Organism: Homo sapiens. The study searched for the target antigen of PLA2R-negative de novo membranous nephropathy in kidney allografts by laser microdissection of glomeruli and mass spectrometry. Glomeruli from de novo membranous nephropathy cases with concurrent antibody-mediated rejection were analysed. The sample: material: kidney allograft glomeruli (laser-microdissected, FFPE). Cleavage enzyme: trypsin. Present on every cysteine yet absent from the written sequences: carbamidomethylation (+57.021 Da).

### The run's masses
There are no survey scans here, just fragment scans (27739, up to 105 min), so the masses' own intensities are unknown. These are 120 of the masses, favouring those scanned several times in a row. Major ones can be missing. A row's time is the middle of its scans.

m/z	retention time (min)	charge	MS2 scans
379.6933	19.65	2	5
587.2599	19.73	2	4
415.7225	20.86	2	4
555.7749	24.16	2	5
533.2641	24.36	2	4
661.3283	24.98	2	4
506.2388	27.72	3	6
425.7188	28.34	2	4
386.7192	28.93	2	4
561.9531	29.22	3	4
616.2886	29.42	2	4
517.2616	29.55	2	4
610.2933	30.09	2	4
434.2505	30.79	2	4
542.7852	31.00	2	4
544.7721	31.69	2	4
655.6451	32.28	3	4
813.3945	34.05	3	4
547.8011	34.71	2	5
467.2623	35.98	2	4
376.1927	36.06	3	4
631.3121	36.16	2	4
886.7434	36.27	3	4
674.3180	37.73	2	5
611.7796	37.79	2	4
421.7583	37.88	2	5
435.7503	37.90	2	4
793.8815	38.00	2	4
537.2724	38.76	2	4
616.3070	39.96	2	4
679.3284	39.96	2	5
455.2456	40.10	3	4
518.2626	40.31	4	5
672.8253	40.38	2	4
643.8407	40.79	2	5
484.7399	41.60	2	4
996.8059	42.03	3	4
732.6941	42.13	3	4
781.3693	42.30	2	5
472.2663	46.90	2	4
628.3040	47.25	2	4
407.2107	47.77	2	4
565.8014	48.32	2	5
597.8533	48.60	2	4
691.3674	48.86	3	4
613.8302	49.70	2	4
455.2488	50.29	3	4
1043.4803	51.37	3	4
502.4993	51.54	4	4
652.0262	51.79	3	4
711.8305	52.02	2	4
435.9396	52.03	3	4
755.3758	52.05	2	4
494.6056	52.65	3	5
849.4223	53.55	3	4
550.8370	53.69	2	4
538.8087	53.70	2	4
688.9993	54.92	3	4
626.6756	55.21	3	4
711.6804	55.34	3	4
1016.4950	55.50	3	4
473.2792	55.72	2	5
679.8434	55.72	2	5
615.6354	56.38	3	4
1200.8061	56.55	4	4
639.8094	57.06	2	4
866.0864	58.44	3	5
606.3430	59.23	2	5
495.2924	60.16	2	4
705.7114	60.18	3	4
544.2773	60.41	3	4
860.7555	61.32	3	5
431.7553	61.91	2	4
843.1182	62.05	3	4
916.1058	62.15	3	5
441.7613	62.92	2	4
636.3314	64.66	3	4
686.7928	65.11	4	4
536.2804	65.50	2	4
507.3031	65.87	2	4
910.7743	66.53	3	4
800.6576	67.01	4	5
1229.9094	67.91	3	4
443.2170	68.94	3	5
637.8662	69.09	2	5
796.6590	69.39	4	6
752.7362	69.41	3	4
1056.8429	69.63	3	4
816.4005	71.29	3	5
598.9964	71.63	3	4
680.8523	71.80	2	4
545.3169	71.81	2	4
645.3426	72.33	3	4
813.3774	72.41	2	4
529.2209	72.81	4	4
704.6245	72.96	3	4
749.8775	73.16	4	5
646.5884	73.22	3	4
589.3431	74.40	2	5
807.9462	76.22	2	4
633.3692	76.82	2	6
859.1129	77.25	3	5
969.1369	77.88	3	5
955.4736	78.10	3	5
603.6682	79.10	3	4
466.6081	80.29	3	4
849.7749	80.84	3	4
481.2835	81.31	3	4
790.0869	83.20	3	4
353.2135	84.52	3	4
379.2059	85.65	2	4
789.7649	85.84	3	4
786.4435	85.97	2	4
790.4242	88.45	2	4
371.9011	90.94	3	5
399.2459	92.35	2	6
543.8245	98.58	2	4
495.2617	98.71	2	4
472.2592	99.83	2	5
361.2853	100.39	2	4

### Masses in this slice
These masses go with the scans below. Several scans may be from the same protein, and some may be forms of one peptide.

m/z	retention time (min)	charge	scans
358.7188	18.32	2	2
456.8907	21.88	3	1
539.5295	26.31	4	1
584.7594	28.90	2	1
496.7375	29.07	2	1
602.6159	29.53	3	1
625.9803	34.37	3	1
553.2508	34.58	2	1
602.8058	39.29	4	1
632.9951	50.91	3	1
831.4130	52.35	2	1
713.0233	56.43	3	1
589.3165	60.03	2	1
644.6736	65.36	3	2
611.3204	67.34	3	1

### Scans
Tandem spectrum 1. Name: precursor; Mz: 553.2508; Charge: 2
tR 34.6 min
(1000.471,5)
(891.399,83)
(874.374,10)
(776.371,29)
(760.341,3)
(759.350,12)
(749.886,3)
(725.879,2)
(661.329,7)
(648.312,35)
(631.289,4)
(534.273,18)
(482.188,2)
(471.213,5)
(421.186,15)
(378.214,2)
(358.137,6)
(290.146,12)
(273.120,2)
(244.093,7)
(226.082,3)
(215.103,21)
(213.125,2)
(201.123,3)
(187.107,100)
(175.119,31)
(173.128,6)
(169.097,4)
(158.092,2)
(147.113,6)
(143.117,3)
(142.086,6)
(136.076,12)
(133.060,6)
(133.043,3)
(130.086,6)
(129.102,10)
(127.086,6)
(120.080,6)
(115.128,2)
Proposed sequence: DVDQNLMDR (99%)
Fragment matches: [(175.119, "y1"), (290.146, "y2"), (421.186, "y3"), (534.273, "y4"), (648.312, "y5"), (776.371, "y6"), (891.399, "y7"), (215.103, "b2"), (158.092, "y1-NH3"), (273.120, "y2-NH3"), (631.289, "y5-NH3"), (759.350, "y6-NH3"), (874.374, "y7-NH3"), (187.107, "a2"), (244.093, "int(DQ)"), (358.137, "int(DQN)")]

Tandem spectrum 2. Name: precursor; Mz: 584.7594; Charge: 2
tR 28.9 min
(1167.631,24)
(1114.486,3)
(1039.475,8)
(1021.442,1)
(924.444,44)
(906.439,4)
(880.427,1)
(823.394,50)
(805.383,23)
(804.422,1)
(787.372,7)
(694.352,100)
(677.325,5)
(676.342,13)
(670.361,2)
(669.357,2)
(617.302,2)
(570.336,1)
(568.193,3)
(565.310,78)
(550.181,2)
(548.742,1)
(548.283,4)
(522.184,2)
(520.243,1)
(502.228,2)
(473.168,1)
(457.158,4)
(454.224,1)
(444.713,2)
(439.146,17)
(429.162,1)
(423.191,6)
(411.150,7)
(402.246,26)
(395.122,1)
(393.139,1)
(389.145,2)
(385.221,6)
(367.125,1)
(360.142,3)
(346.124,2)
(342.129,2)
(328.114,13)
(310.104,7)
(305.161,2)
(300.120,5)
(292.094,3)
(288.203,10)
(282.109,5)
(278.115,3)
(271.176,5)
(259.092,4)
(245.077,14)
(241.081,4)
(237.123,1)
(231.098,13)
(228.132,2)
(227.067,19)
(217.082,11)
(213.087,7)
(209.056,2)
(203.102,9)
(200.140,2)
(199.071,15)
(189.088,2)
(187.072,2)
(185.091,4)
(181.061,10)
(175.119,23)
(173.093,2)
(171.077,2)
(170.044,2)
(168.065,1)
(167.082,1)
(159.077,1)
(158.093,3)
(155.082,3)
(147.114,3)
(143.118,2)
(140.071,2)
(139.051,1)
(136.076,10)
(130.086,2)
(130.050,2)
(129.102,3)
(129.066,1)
Proposed sequence: EDTEEYNLR (99%)
Fragment matches: [(175.119, "y1"), (288.203, "y2"), (402.246, "y3"), (565.310, "y4"), (694.352, "y5"), (823.394, "y6"), (924.444, "y7"), (1039.475, "y8"), (520.243, "y8++"), (245.077, "b2"), (346.124, "b3"), (158.093, "y1-NH3"), (271.176, "y2-NH3"), (385.221, "y3-NH3"), (548.283, "y4-NH3"), (676.342, "y5-H2O"), (677.325, "y5-NH3"), (805.383, "y6-H2O"), (906.439, "y7-H2O"), (227.067, "b2-H2O"), (328.114, "b3-H2O"), (457.158, "b4-H2O"), (217.082, "a2"), (203.102, "int(TE-CO)"), (213.087, "int(TE-H2O)"), (231.098, "int(TE)"), (241.081, "int(EE-H2O)"), (259.092, "int(EE)"), (278.115, "int(YN)"), (342.129, "int(TEE-H2O)"), (360.142, "int(TEE)"), (136.076, "Imm-Y")]

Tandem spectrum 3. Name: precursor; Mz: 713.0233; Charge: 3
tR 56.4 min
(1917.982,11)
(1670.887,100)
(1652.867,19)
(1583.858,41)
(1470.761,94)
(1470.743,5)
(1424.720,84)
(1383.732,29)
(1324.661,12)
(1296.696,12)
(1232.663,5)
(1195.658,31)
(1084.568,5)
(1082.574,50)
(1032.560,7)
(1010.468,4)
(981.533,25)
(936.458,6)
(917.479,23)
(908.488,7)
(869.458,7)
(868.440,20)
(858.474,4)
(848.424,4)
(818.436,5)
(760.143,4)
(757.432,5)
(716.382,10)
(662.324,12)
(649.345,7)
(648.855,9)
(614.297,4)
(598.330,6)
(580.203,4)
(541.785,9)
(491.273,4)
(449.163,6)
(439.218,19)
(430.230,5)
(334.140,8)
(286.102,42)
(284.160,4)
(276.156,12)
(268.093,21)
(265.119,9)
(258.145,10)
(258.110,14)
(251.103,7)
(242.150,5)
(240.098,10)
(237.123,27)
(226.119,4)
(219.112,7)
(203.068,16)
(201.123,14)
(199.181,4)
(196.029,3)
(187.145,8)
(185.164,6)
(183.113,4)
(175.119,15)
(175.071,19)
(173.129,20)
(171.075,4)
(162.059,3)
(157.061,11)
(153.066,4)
Proposed sequence: unidentified

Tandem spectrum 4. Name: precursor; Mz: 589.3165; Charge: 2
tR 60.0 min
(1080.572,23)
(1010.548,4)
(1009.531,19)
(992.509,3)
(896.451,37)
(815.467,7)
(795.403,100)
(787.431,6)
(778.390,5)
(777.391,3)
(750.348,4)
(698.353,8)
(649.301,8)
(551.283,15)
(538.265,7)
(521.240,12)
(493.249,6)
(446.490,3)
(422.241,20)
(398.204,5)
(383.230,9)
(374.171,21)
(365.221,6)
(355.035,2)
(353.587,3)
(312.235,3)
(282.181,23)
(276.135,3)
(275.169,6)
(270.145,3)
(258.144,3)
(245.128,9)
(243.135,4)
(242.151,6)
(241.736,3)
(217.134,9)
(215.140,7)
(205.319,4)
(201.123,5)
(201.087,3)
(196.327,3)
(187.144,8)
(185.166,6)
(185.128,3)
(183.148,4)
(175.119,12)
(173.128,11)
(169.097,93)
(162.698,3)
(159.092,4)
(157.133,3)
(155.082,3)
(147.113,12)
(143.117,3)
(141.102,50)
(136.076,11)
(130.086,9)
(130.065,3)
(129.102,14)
Proposed sequence: PALTPFEFQK (99%)
Fragment matches: [(147.113, "y1"), (275.169, "y2"), (422.241, "y3"), (551.283, "y4"), (698.353, "y5"), (795.403, "y6"), (398.204, "y6++"), (896.451, "y7"), (1009.531, "y8"), (1080.572, "y9"), (169.097, "b2"), (282.181, "b3"), (383.230, "b4"), (129.102, "y1-H2O"), (130.086, "y1-NH3"), (258.144, "y2-NH3"), (777.391, "y6-H2O"), (992.509, "y8-NH3"), (365.221, "b4-H2O"), (141.102, "a2"), (157.133, "int(AL-CO)"), (185.128, "int(AL)"), (187.144, "int(LT-CO)"), (215.140, "int(LT)"), (217.134, "int(PF-CO)"), (245.128, "int(PF)"), (276.135, "int(FQ)"), (374.171, "int(PFE)"), (521.240, "int(PFEF)"), (649.301, "int(PFEFQ)")]

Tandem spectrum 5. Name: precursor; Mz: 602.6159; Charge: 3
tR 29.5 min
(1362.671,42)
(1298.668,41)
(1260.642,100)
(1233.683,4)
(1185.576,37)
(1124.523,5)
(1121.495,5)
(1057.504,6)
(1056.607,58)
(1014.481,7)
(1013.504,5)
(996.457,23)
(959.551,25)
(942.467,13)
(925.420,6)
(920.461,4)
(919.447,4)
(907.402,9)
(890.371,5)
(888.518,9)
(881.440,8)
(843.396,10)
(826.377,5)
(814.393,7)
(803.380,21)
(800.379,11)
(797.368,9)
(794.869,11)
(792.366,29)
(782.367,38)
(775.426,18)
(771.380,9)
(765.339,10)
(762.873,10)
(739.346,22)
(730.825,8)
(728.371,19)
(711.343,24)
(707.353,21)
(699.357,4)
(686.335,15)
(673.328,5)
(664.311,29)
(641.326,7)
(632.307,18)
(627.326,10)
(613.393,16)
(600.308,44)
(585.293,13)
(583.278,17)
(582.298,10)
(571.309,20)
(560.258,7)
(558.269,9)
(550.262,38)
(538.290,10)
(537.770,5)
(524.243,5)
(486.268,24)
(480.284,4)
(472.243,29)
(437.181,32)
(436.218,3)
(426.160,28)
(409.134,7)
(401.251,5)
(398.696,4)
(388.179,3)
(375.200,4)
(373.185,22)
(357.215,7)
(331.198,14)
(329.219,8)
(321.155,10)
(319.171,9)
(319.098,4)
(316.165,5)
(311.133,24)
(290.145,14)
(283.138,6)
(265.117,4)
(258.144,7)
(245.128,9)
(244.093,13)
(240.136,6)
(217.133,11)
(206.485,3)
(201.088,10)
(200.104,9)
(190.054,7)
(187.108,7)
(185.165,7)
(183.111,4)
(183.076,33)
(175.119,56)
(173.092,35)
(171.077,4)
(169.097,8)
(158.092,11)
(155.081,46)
Proposed sequence: EAQDVK(+14.02)DVDQNLM(+15.99)DR (90%)
Fragment matches: [(175.119, "y1"), (290.145, "y2"), (437.181, "y3"), (550.262, "y4"), (664.311, "y5"), (792.366, "y6"), (907.402, "y7"), (1121.495, "y9"), (632.307, "y10++"), (1362.671, "y11"), (739.346, "y12++"), (803.380, "y13++"), (201.088, "b2"), (800.379, "b7"), (1014.481, "b9"), (158.092, "y1-NH3"), (373.185, "y3-CH4SO"), (486.268, "y4-CH4SO"), (600.308, "y5-CH4SO"), (728.371, "y6-CH4SO"), (388.179, "y6-NH3++"), (843.396, "y7-CH4SO"), (890.371, "y7-NH3"), (942.467, "y8-CH4SO"), (1298.668, "y11-CH4SO"), (673.328, "y11-NH3++"), (707.353, "y12-CH4SO++"), (730.825, "y12-NH3++"), (771.380, "y13-CH4SO++"), (794.869, "y13-NH3++"), (183.076, "b2-H2O"), (311.133, "b3-H2O"), (426.160, "b4-H2O"), (782.367, "b7-H2O"), (881.440, "b8-H2O"), (996.457, "b9-H2O"), (1124.523, "b10-H2O"), (173.092, "a2"), (357.215, "int(DVK(+14.02))"), (472.243, "int(DVK(+14.02)D)")]

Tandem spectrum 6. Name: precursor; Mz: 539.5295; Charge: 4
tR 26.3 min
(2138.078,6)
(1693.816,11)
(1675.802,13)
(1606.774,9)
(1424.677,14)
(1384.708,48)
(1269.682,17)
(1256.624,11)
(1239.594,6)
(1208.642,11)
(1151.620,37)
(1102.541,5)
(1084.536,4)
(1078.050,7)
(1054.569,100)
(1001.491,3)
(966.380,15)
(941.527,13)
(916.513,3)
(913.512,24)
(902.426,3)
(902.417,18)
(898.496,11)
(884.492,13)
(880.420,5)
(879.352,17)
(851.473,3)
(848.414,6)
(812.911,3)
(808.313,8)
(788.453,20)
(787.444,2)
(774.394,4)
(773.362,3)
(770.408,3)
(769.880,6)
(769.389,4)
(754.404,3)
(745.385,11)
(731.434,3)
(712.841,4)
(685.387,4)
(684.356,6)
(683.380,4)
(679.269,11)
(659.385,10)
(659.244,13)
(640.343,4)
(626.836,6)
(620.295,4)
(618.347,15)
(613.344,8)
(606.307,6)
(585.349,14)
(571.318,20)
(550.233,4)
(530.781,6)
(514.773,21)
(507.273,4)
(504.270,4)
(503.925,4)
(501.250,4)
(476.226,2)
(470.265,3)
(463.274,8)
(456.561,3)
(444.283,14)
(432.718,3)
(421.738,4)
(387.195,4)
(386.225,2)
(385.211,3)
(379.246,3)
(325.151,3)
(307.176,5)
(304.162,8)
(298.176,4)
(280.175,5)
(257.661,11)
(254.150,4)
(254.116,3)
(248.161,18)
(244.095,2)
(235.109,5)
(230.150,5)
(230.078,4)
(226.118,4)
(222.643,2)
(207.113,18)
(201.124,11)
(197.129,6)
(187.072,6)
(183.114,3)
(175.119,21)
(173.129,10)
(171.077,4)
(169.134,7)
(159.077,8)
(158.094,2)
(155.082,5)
Proposed sequence: HK(+14.02)VYACEVTHQGLSSPVTK (90%)
Fragment matches: [(248.161, "y2"), (444.283, "y4"), (222.643, "y4++"), (618.347, "y6"), (731.434, "y7"), (788.453, "y8"), (916.513, "y9"), (280.175, "b2"), (379.246, "b3"), (613.344, "b5"), (307.176, "b5++"), (773.362, "b6"), (387.195, "b6++"), (902.417, "b7"), (1001.491, "b8"), (501.250, "b8++"), (1102.541, "b9"), (1239.594, "b10"), (620.295, "b10++"), (456.561, "b11+++"), (1424.677, "b12"), (712.841, "b12++"), (769.389, "b13++"), (812.911, "b14++"), (230.150, "y2-H2O"), (898.496, "y9-H2O"), (880.420, "y16-NH3++"), (298.176, "b5-H2O++"), (1084.536, "b9-H2O"), (1606.774, "b14-H2O"), (1693.816, "b15-H2O"), (585.349, "a5"), (745.385, "a6"), (1078.050, "precursor++"), (385.211, "int(LSSP)")]

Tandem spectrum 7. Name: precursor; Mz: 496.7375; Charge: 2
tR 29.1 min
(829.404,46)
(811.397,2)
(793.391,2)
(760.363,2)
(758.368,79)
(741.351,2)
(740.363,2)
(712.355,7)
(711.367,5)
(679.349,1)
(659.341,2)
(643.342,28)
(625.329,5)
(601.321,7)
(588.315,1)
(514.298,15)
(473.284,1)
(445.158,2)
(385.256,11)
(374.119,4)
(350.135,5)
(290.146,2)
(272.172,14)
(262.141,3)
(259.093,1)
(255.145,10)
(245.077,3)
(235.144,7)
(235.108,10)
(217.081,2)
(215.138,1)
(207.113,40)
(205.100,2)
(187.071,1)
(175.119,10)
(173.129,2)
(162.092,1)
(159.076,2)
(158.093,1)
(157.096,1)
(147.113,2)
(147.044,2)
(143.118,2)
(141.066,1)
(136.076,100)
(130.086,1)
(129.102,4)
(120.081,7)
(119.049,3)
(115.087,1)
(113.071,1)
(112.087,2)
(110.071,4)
Proposed sequence: YADEEIPR (99%)
Fragment matches: [(175.119, "y1"), (272.172, "y2"), (385.256, "y3"), (514.298, "y4"), (643.342, "y5"), (758.368, "y6"), (829.404, "y7"), (235.108, "b2"), (350.135, "b3"), (158.093, "y1-NH3"), (255.145, "y2-NH3"), (625.329, "y5-H2O"), (740.363, "y6-H2O"), (811.397, "y7-H2O"), (207.113, "a2"), (159.076, "int(AD-CO)"), (187.071, "int(AD)"), (217.081, "int(DE-CO)"), (245.077, "int(DE)"), (259.093, "int(EE)"), (374.119, "int(DEE)"), (445.158, "int(ADEE)"), (112.087, "Imm-R-NH3"), (136.076, "Imm-Y")]

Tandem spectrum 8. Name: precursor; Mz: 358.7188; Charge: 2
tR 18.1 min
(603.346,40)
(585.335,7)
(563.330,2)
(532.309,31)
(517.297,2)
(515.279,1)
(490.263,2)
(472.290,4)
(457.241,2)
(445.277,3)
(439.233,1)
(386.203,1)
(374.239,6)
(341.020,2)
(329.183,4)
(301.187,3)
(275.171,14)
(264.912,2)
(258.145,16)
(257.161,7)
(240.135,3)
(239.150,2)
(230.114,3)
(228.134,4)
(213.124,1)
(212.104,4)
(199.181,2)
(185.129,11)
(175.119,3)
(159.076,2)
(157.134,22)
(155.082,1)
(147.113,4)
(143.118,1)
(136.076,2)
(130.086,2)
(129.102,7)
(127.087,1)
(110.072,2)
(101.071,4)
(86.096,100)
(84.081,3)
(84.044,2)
Proposed sequence: IASAVQK (99%)
Fragment matches: [(147.113, "y1"), (275.171, "y2"), (374.239, "y3"), (445.277, "y4"), (532.309, "y5"), (603.346, "y6"), (185.129, "b2"), (129.102, "y1-H2O"), (130.086, "y1-NH3"), (257.161, "y2-H2O"), (258.145, "y2-NH3"), (515.279, "y5-NH3"), (585.335, "y6-H2O"), (157.134, "a2"), (159.076, "int(AS)"), (212.104, "int(ASA-H2O)"), (228.134, "int(VQ)"), (230.114, "int(ASA)"), (329.183, "int(ASAV)"), (386.203, "int(SAVQ)"), (84.044, "Imm-Q-NH3"), (84.081, "Imm-K-NH3"), (86.096, "Imm-L/I"), (101.071, "Imm-Q")]

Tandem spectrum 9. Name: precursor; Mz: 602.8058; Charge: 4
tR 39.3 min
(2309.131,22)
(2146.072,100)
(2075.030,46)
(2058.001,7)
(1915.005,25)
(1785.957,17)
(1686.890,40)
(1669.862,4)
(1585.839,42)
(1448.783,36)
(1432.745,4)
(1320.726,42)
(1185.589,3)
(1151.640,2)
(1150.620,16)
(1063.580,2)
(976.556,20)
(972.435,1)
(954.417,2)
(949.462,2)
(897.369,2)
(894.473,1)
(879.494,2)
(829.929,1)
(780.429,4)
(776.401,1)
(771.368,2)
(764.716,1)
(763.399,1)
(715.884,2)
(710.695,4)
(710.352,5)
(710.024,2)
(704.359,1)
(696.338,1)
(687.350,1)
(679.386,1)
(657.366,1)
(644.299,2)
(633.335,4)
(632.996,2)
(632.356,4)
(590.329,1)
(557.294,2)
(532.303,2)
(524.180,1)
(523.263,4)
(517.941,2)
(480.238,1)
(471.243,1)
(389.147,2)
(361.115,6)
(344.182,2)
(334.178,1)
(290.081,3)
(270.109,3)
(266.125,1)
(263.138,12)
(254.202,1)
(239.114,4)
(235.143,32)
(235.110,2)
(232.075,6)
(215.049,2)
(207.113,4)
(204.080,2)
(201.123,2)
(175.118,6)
Proposed sequence: VYACEVTHQGLSSPVTK(+28.03)SFNR (90%)
Fragment matches: [(175.118, "y1"), (523.263, "y4"), (679.386, "y5"), (780.429, "y6"), (879.494, "y7"), (976.556, "y8"), (1063.580, "y9"), (532.303, "y9++"), (1150.620, "y10"), (632.356, "y11++"), (1320.726, "y12"), (1448.783, "y13"), (1585.839, "y14"), (1686.890, "y15"), (1785.957, "y16"), (1915.005, "y17"), (2075.030, "y18"), (2146.072, "y19"), (2309.131, "y20"), (263.138, "b2"), (334.178, "b3"), (715.884, "y13-H2O++"), (1669.862, "y15-NH3"), (2058.001, "y18-NH3"), (235.143, "a2"), (201.123, "int(VT)"), (204.080, "int(AC-CO)"), (207.113, "int(YA-CO)"), (232.075, "int(AC)"), (235.110, "int(YA)"), (239.114, "int(TH)"), (266.125, "int(HQ)"), (290.081, "int(CE)"), (361.115, "int(ACE)"), (389.147, "int(CEV)"), (524.180, "int(YACE)")]

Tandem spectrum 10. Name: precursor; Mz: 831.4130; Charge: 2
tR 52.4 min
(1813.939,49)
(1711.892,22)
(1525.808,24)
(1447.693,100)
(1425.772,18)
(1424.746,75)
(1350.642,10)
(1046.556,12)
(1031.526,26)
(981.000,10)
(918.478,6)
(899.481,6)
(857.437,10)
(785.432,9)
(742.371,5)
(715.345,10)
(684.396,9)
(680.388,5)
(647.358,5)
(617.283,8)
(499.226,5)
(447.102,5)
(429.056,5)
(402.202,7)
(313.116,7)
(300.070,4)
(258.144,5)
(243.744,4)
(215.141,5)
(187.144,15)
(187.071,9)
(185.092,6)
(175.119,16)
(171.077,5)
Proposed sequence: TLPSGCFNTPSIEK(+14.02)P (30%); or TLPSGCFNTPSIE(+14.02)KP (5%)
Same sequence; the site is what is uncertain.
Fragment matches (top candidate): [(684.396, "y6"), (899.481, "y8"), (1046.556, "y9"), (1350.642, "y12"), (1447.693, "y13"), (215.141, "b2"), (715.345, "y13-H2O++"), (187.144, "a2")]

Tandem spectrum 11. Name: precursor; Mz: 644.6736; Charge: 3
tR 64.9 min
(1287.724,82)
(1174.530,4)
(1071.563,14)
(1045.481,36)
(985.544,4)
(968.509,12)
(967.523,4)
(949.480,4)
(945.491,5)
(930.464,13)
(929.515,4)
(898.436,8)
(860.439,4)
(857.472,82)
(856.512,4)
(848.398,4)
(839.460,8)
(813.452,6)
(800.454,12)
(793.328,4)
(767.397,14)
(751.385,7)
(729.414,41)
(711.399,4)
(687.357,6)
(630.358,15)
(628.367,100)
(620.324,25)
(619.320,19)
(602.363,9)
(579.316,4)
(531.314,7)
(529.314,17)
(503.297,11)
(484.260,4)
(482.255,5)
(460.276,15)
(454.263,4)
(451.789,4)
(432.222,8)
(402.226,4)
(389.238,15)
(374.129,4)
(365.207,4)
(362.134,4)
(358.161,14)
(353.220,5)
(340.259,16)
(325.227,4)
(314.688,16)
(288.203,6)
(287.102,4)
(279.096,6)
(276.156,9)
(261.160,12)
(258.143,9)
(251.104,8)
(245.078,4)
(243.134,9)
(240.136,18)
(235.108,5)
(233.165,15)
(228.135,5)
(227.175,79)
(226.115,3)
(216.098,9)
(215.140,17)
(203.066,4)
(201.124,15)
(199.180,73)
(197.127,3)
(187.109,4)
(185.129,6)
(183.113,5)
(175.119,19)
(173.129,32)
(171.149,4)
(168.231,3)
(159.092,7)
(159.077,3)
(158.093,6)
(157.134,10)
Proposed sequence: LLLFSDGNSQGATPAAIEK (99%)
Fragment matches: [(276.156, "y2"), (389.238, "y3"), (460.276, "y4"), (531.314, "y5"), (628.367, "y6"), (314.688, "y6++"), (729.414, "y7"), (365.207, "y7++"), (800.454, "y8"), (857.472, "y9"), (985.544, "y10"), (227.175, "b2"), (340.259, "b3"), (860.439, "b8"), (258.143, "y2-H2O"), (711.399, "y7-H2O"), (839.460, "y9-H2O"), (967.523, "y10-H2O"), (968.509, "y10-NH3"), (484.260, "y10-H2O++"), (930.464, "b9-NH3"), (199.180, "a2"), (157.134, "int(AI-CO)"), (185.129, "int(AI)"), (203.066, "int(SD)"), (215.140, "int(IE-CO)"), (216.098, "int(SQ)"), (233.165, "int(LF-CO)"), (235.108, "int(FS)"), (240.136, "int(PAA)"), (243.134, "int(IE)"), (261.160, "int(LF)"), (353.220, "int(PAAI)"), (374.129, "int(SDGN)")]

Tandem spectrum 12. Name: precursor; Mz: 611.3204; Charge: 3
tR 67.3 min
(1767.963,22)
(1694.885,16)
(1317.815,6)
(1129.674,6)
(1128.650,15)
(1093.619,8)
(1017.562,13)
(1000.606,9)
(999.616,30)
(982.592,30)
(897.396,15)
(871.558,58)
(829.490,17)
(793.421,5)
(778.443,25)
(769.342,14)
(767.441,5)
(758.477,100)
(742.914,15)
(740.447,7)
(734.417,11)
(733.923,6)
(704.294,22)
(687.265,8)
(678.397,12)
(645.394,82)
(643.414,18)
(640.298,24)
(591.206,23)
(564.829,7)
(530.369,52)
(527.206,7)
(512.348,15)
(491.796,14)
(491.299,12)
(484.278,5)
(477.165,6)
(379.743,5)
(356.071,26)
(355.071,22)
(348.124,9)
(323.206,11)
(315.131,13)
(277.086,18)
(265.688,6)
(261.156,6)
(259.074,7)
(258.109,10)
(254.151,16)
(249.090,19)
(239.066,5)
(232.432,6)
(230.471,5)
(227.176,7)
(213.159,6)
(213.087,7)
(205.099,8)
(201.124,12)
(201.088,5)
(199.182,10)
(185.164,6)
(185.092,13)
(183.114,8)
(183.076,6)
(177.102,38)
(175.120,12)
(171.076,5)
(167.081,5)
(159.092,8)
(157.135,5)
Proposed sequence: M(+15.99)EAENLEQLIDQK(+14.02)LK (80%); or M(+15.99)EAENLEQLIDQKLK(+14.02) (5%)
Same sequence; the site is what is uncertain.
Fragment matches (top candidate): [(530.369, "y4"), (265.688, "y4++"), (645.394, "y5"), (323.206, "y5++"), (758.477, "y6"), (379.743, "y6++"), (871.558, "y7"), (999.616, "y8"), (1128.650, "y9"), (564.829, "y9++"), (678.397, "y11++"), (742.914, "y12++"), (778.443, "y13++"), (277.086, "b2"), (348.124, "b3"), (477.165, "b4"), (591.206, "b5"), (704.294, "b6"), (982.592, "y8-NH3"), (491.299, "y8-H2O++"), (491.796, "y8-NH3++"), (733.923, "y12-H2O++"), (734.417, "y12-NH3++"), (213.087, "b2-CH4SO"), (259.074, "b2-H2O"), (640.298, "b6-CH4SO"), (687.265, "b6-NH3"), (769.342, "b7-CH4SO"), (897.396, "b8-CH4SO"), (249.090, "a2"), (183.076, "int(EA-H2O)"), (199.182, "int(LI-CO)"), (201.088, "int(EA)"), (227.176, "int(LI)"), (258.109, "int(EQ)"), (315.131, "int(AEN)"), (484.278, "int(LEQL)")]

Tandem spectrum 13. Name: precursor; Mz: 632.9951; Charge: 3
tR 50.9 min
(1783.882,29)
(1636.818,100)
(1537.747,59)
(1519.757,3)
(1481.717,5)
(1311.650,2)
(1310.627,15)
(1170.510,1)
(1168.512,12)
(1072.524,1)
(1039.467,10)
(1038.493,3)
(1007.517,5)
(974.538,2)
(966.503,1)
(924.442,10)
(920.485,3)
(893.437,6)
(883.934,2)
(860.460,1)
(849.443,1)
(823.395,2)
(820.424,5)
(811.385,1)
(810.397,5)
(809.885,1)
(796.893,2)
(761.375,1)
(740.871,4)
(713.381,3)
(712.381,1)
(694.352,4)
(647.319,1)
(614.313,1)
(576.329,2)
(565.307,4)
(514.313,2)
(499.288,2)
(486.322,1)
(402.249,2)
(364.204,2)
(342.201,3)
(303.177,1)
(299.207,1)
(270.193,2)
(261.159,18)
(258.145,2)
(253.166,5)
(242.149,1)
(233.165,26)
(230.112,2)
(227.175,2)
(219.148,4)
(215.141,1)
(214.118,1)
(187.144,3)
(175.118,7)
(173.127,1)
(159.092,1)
Against scan 2, this peptide measures about 728.46 Da heavier. Shared peaks include that scan's y1, y3, y4, y5, y6, y7 and y8.
Proposed sequence: IFVGGIK(+14.02)EDTEEYNLR (90%)
Fragment matches: [(175.118, "y1"), (402.249, "y3"), (565.307, "y4"), (694.352, "y5"), (823.395, "y6"), (924.442, "y7"), (1039.467, "y8"), (1168.512, "y9"), (1310.627, "y10"), (740.871, "y12++"), (1537.747, "y13"), (1636.818, "y14"), (1783.882, "y15"), (261.159, "b2"), (270.193, "y2-H2O"), (810.397, "y14-NH3++"), (883.934, "y15-NH3++"), (233.165, "a2"), (214.118, "int(VGG)")]

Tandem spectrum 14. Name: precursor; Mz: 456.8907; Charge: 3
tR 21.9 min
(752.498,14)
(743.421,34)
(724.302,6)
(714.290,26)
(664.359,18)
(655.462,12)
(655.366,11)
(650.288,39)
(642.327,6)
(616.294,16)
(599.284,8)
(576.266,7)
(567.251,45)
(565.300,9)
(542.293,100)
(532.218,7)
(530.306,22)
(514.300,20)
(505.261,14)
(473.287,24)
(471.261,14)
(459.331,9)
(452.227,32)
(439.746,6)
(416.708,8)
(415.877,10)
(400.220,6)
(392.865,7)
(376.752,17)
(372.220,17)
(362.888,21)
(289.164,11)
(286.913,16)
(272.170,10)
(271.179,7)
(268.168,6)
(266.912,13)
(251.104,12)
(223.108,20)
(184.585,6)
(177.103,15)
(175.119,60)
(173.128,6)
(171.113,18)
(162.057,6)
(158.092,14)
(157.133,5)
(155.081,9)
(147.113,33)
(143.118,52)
Proposed sequence: K(+14.02)QEAAIM(+15.99)DYNR (90%)
Fragment matches: [(175.119, "y1"), (289.164, "y2"), (452.227, "y3"), (567.251, "y4"), (714.290, "y5"), (271.179, "b2"), (400.220, "b3"), (471.261, "b4"), (542.293, "b5"), (655.366, "b6"), (158.092, "y1-NH3"), (650.288, "y5-CH4SO"), (372.220, "a3"), (514.300, "a5")]

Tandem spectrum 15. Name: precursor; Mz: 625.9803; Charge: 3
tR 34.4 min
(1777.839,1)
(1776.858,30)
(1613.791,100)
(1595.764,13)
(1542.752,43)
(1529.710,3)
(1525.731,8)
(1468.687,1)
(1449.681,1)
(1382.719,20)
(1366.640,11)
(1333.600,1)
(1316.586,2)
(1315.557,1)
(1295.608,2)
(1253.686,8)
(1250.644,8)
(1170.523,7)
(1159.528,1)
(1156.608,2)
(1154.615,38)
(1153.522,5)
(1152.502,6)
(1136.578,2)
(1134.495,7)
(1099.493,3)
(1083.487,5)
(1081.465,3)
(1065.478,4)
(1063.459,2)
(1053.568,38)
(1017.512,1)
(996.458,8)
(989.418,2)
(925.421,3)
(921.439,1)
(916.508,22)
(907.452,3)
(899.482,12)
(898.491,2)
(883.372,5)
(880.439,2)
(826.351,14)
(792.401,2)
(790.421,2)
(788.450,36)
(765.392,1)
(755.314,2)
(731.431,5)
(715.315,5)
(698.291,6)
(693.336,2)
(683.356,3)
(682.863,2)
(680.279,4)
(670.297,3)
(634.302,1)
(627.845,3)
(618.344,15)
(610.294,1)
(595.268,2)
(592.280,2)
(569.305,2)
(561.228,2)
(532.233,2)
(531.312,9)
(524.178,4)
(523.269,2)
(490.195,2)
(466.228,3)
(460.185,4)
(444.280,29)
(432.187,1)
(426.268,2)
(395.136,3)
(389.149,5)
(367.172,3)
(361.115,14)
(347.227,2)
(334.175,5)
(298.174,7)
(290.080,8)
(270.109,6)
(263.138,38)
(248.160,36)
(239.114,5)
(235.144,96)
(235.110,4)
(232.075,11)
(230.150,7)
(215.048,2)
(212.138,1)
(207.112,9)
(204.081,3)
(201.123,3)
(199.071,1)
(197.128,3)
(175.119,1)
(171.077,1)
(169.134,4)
Compared with scan 6, this peptide measures about 279.17 Da lighter. The peaks in common include scan 6's y2, y4, y6, y7, y8 and y9. Shifted by that mass: scan 6's b5 to 334.175 (b3 here).
Proposed sequence: VYACEVTHQGLSSPVTK (99%)
Fragment matches: [(248.160, "y2"), (347.227, "y3"), (444.280, "y4"), (531.312, "y5"), (618.344, "y6"), (731.431, "y7"), (788.450, "y8"), (916.508, "y9"), (1053.568, "y10"), (1154.615, "y11"), (1253.686, "y12"), (1382.719, "y13"), (1542.752, "y14"), (1613.791, "y15"), (1776.858, "y16"), (263.138, "b2"), (334.175, "b3"), (1529.710, "b14"), (230.150, "y2-H2O"), (426.268, "y4-H2O"), (898.491, "y9-H2O"), (899.482, "y9-NH3"), (682.863, "y13-H2O++"), (683.356, "y13-NH3++"), (1525.731, "y14-NH3"), (235.144, "a2"), (169.134, "int(PV-CO)"), (197.128, "int(PV)"), (201.123, "int(VT)"), (204.081, "int(AC-CO)"), (232.075, "int(AC)"), (239.114, "int(TH)"), (290.080, "int(CE)"), (298.174, "int(PVT)"), (361.115, "int(ACE)"), (367.172, "int(THQ)"), (389.149, "int(CEV)"), (395.136, "int(YAC)"), (460.185, "int(ACEV)"), (490.195, "int(CEVT)"), (524.178, "int(YACE)")]

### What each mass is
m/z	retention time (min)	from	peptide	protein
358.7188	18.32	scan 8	IASAVQK	LAMC1 (or a close relative)
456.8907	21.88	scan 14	K(+14.02)QEAAIM(+15.99)DYNR	LAMC1
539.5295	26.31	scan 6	HK(+14.02)VYACEVTHQGLSSPVTK	Immunoglobulin kappa light chain (P0DOX7) (or a close relative)
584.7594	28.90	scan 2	EDTEEYNLR	HNRNPA3
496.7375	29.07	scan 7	YADEEIPR	FLNB
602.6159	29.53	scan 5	EAQDVK(+14.02)DVDQNLM(+15.99)DR	LAMC1
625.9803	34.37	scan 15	VYACEVTHQGLSSPVTK	Immunoglobulin kappa light chain (P0DOX7) (or a close relative)
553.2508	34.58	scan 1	DVDQNLMDR	LAMC1
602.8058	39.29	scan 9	VYACEVTHQGLSSPVTK(+28.03)SFNR	Immunoglobulin kappa light chain (P0DOX7) (or a close relative)
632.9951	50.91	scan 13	IFVGGIK(+14.02)EDTEEYNLR	HNRNPA3
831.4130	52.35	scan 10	TLPSGCFNTPSIEK(+14.02)P (only a guess)	LAMC1, if the peptide is right
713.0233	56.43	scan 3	not assigned	-
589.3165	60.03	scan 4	PALTPFEFQK	LAMC1
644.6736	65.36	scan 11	LLLFSDGNSQGATPAAIEK	COL6A1
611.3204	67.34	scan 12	M(+15.99)EAENLEQLIDQK(+14.02)LK (site uncertain)	LAMC1

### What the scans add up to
- Scans 1, 4, 5, 8, 12 and 14: 6 peptides of Laminin subunit gamma-1 (LAMC1, P11047). These scans cover residues 637-646, 1088-1102, 1291-1305, 1432-1438 and 1567-1577 of its 1609 residues. 1 of the peptides could also come from a close relative. Scan 10 may belong here too.
- Scans 2 and 13: 2 peptides of Heterogeneous nuclear ribonucleoprotein A3 (HNRNPA3, P51991). These scans cover residues 128-143 of its 378 residues.
- Scans 6, 9 and 15: 3 peptides of Immunoglobulin kappa light chain (P0DOX7). These scans cover residues 189-211 of its 214 residues. Each could also come from a close relative.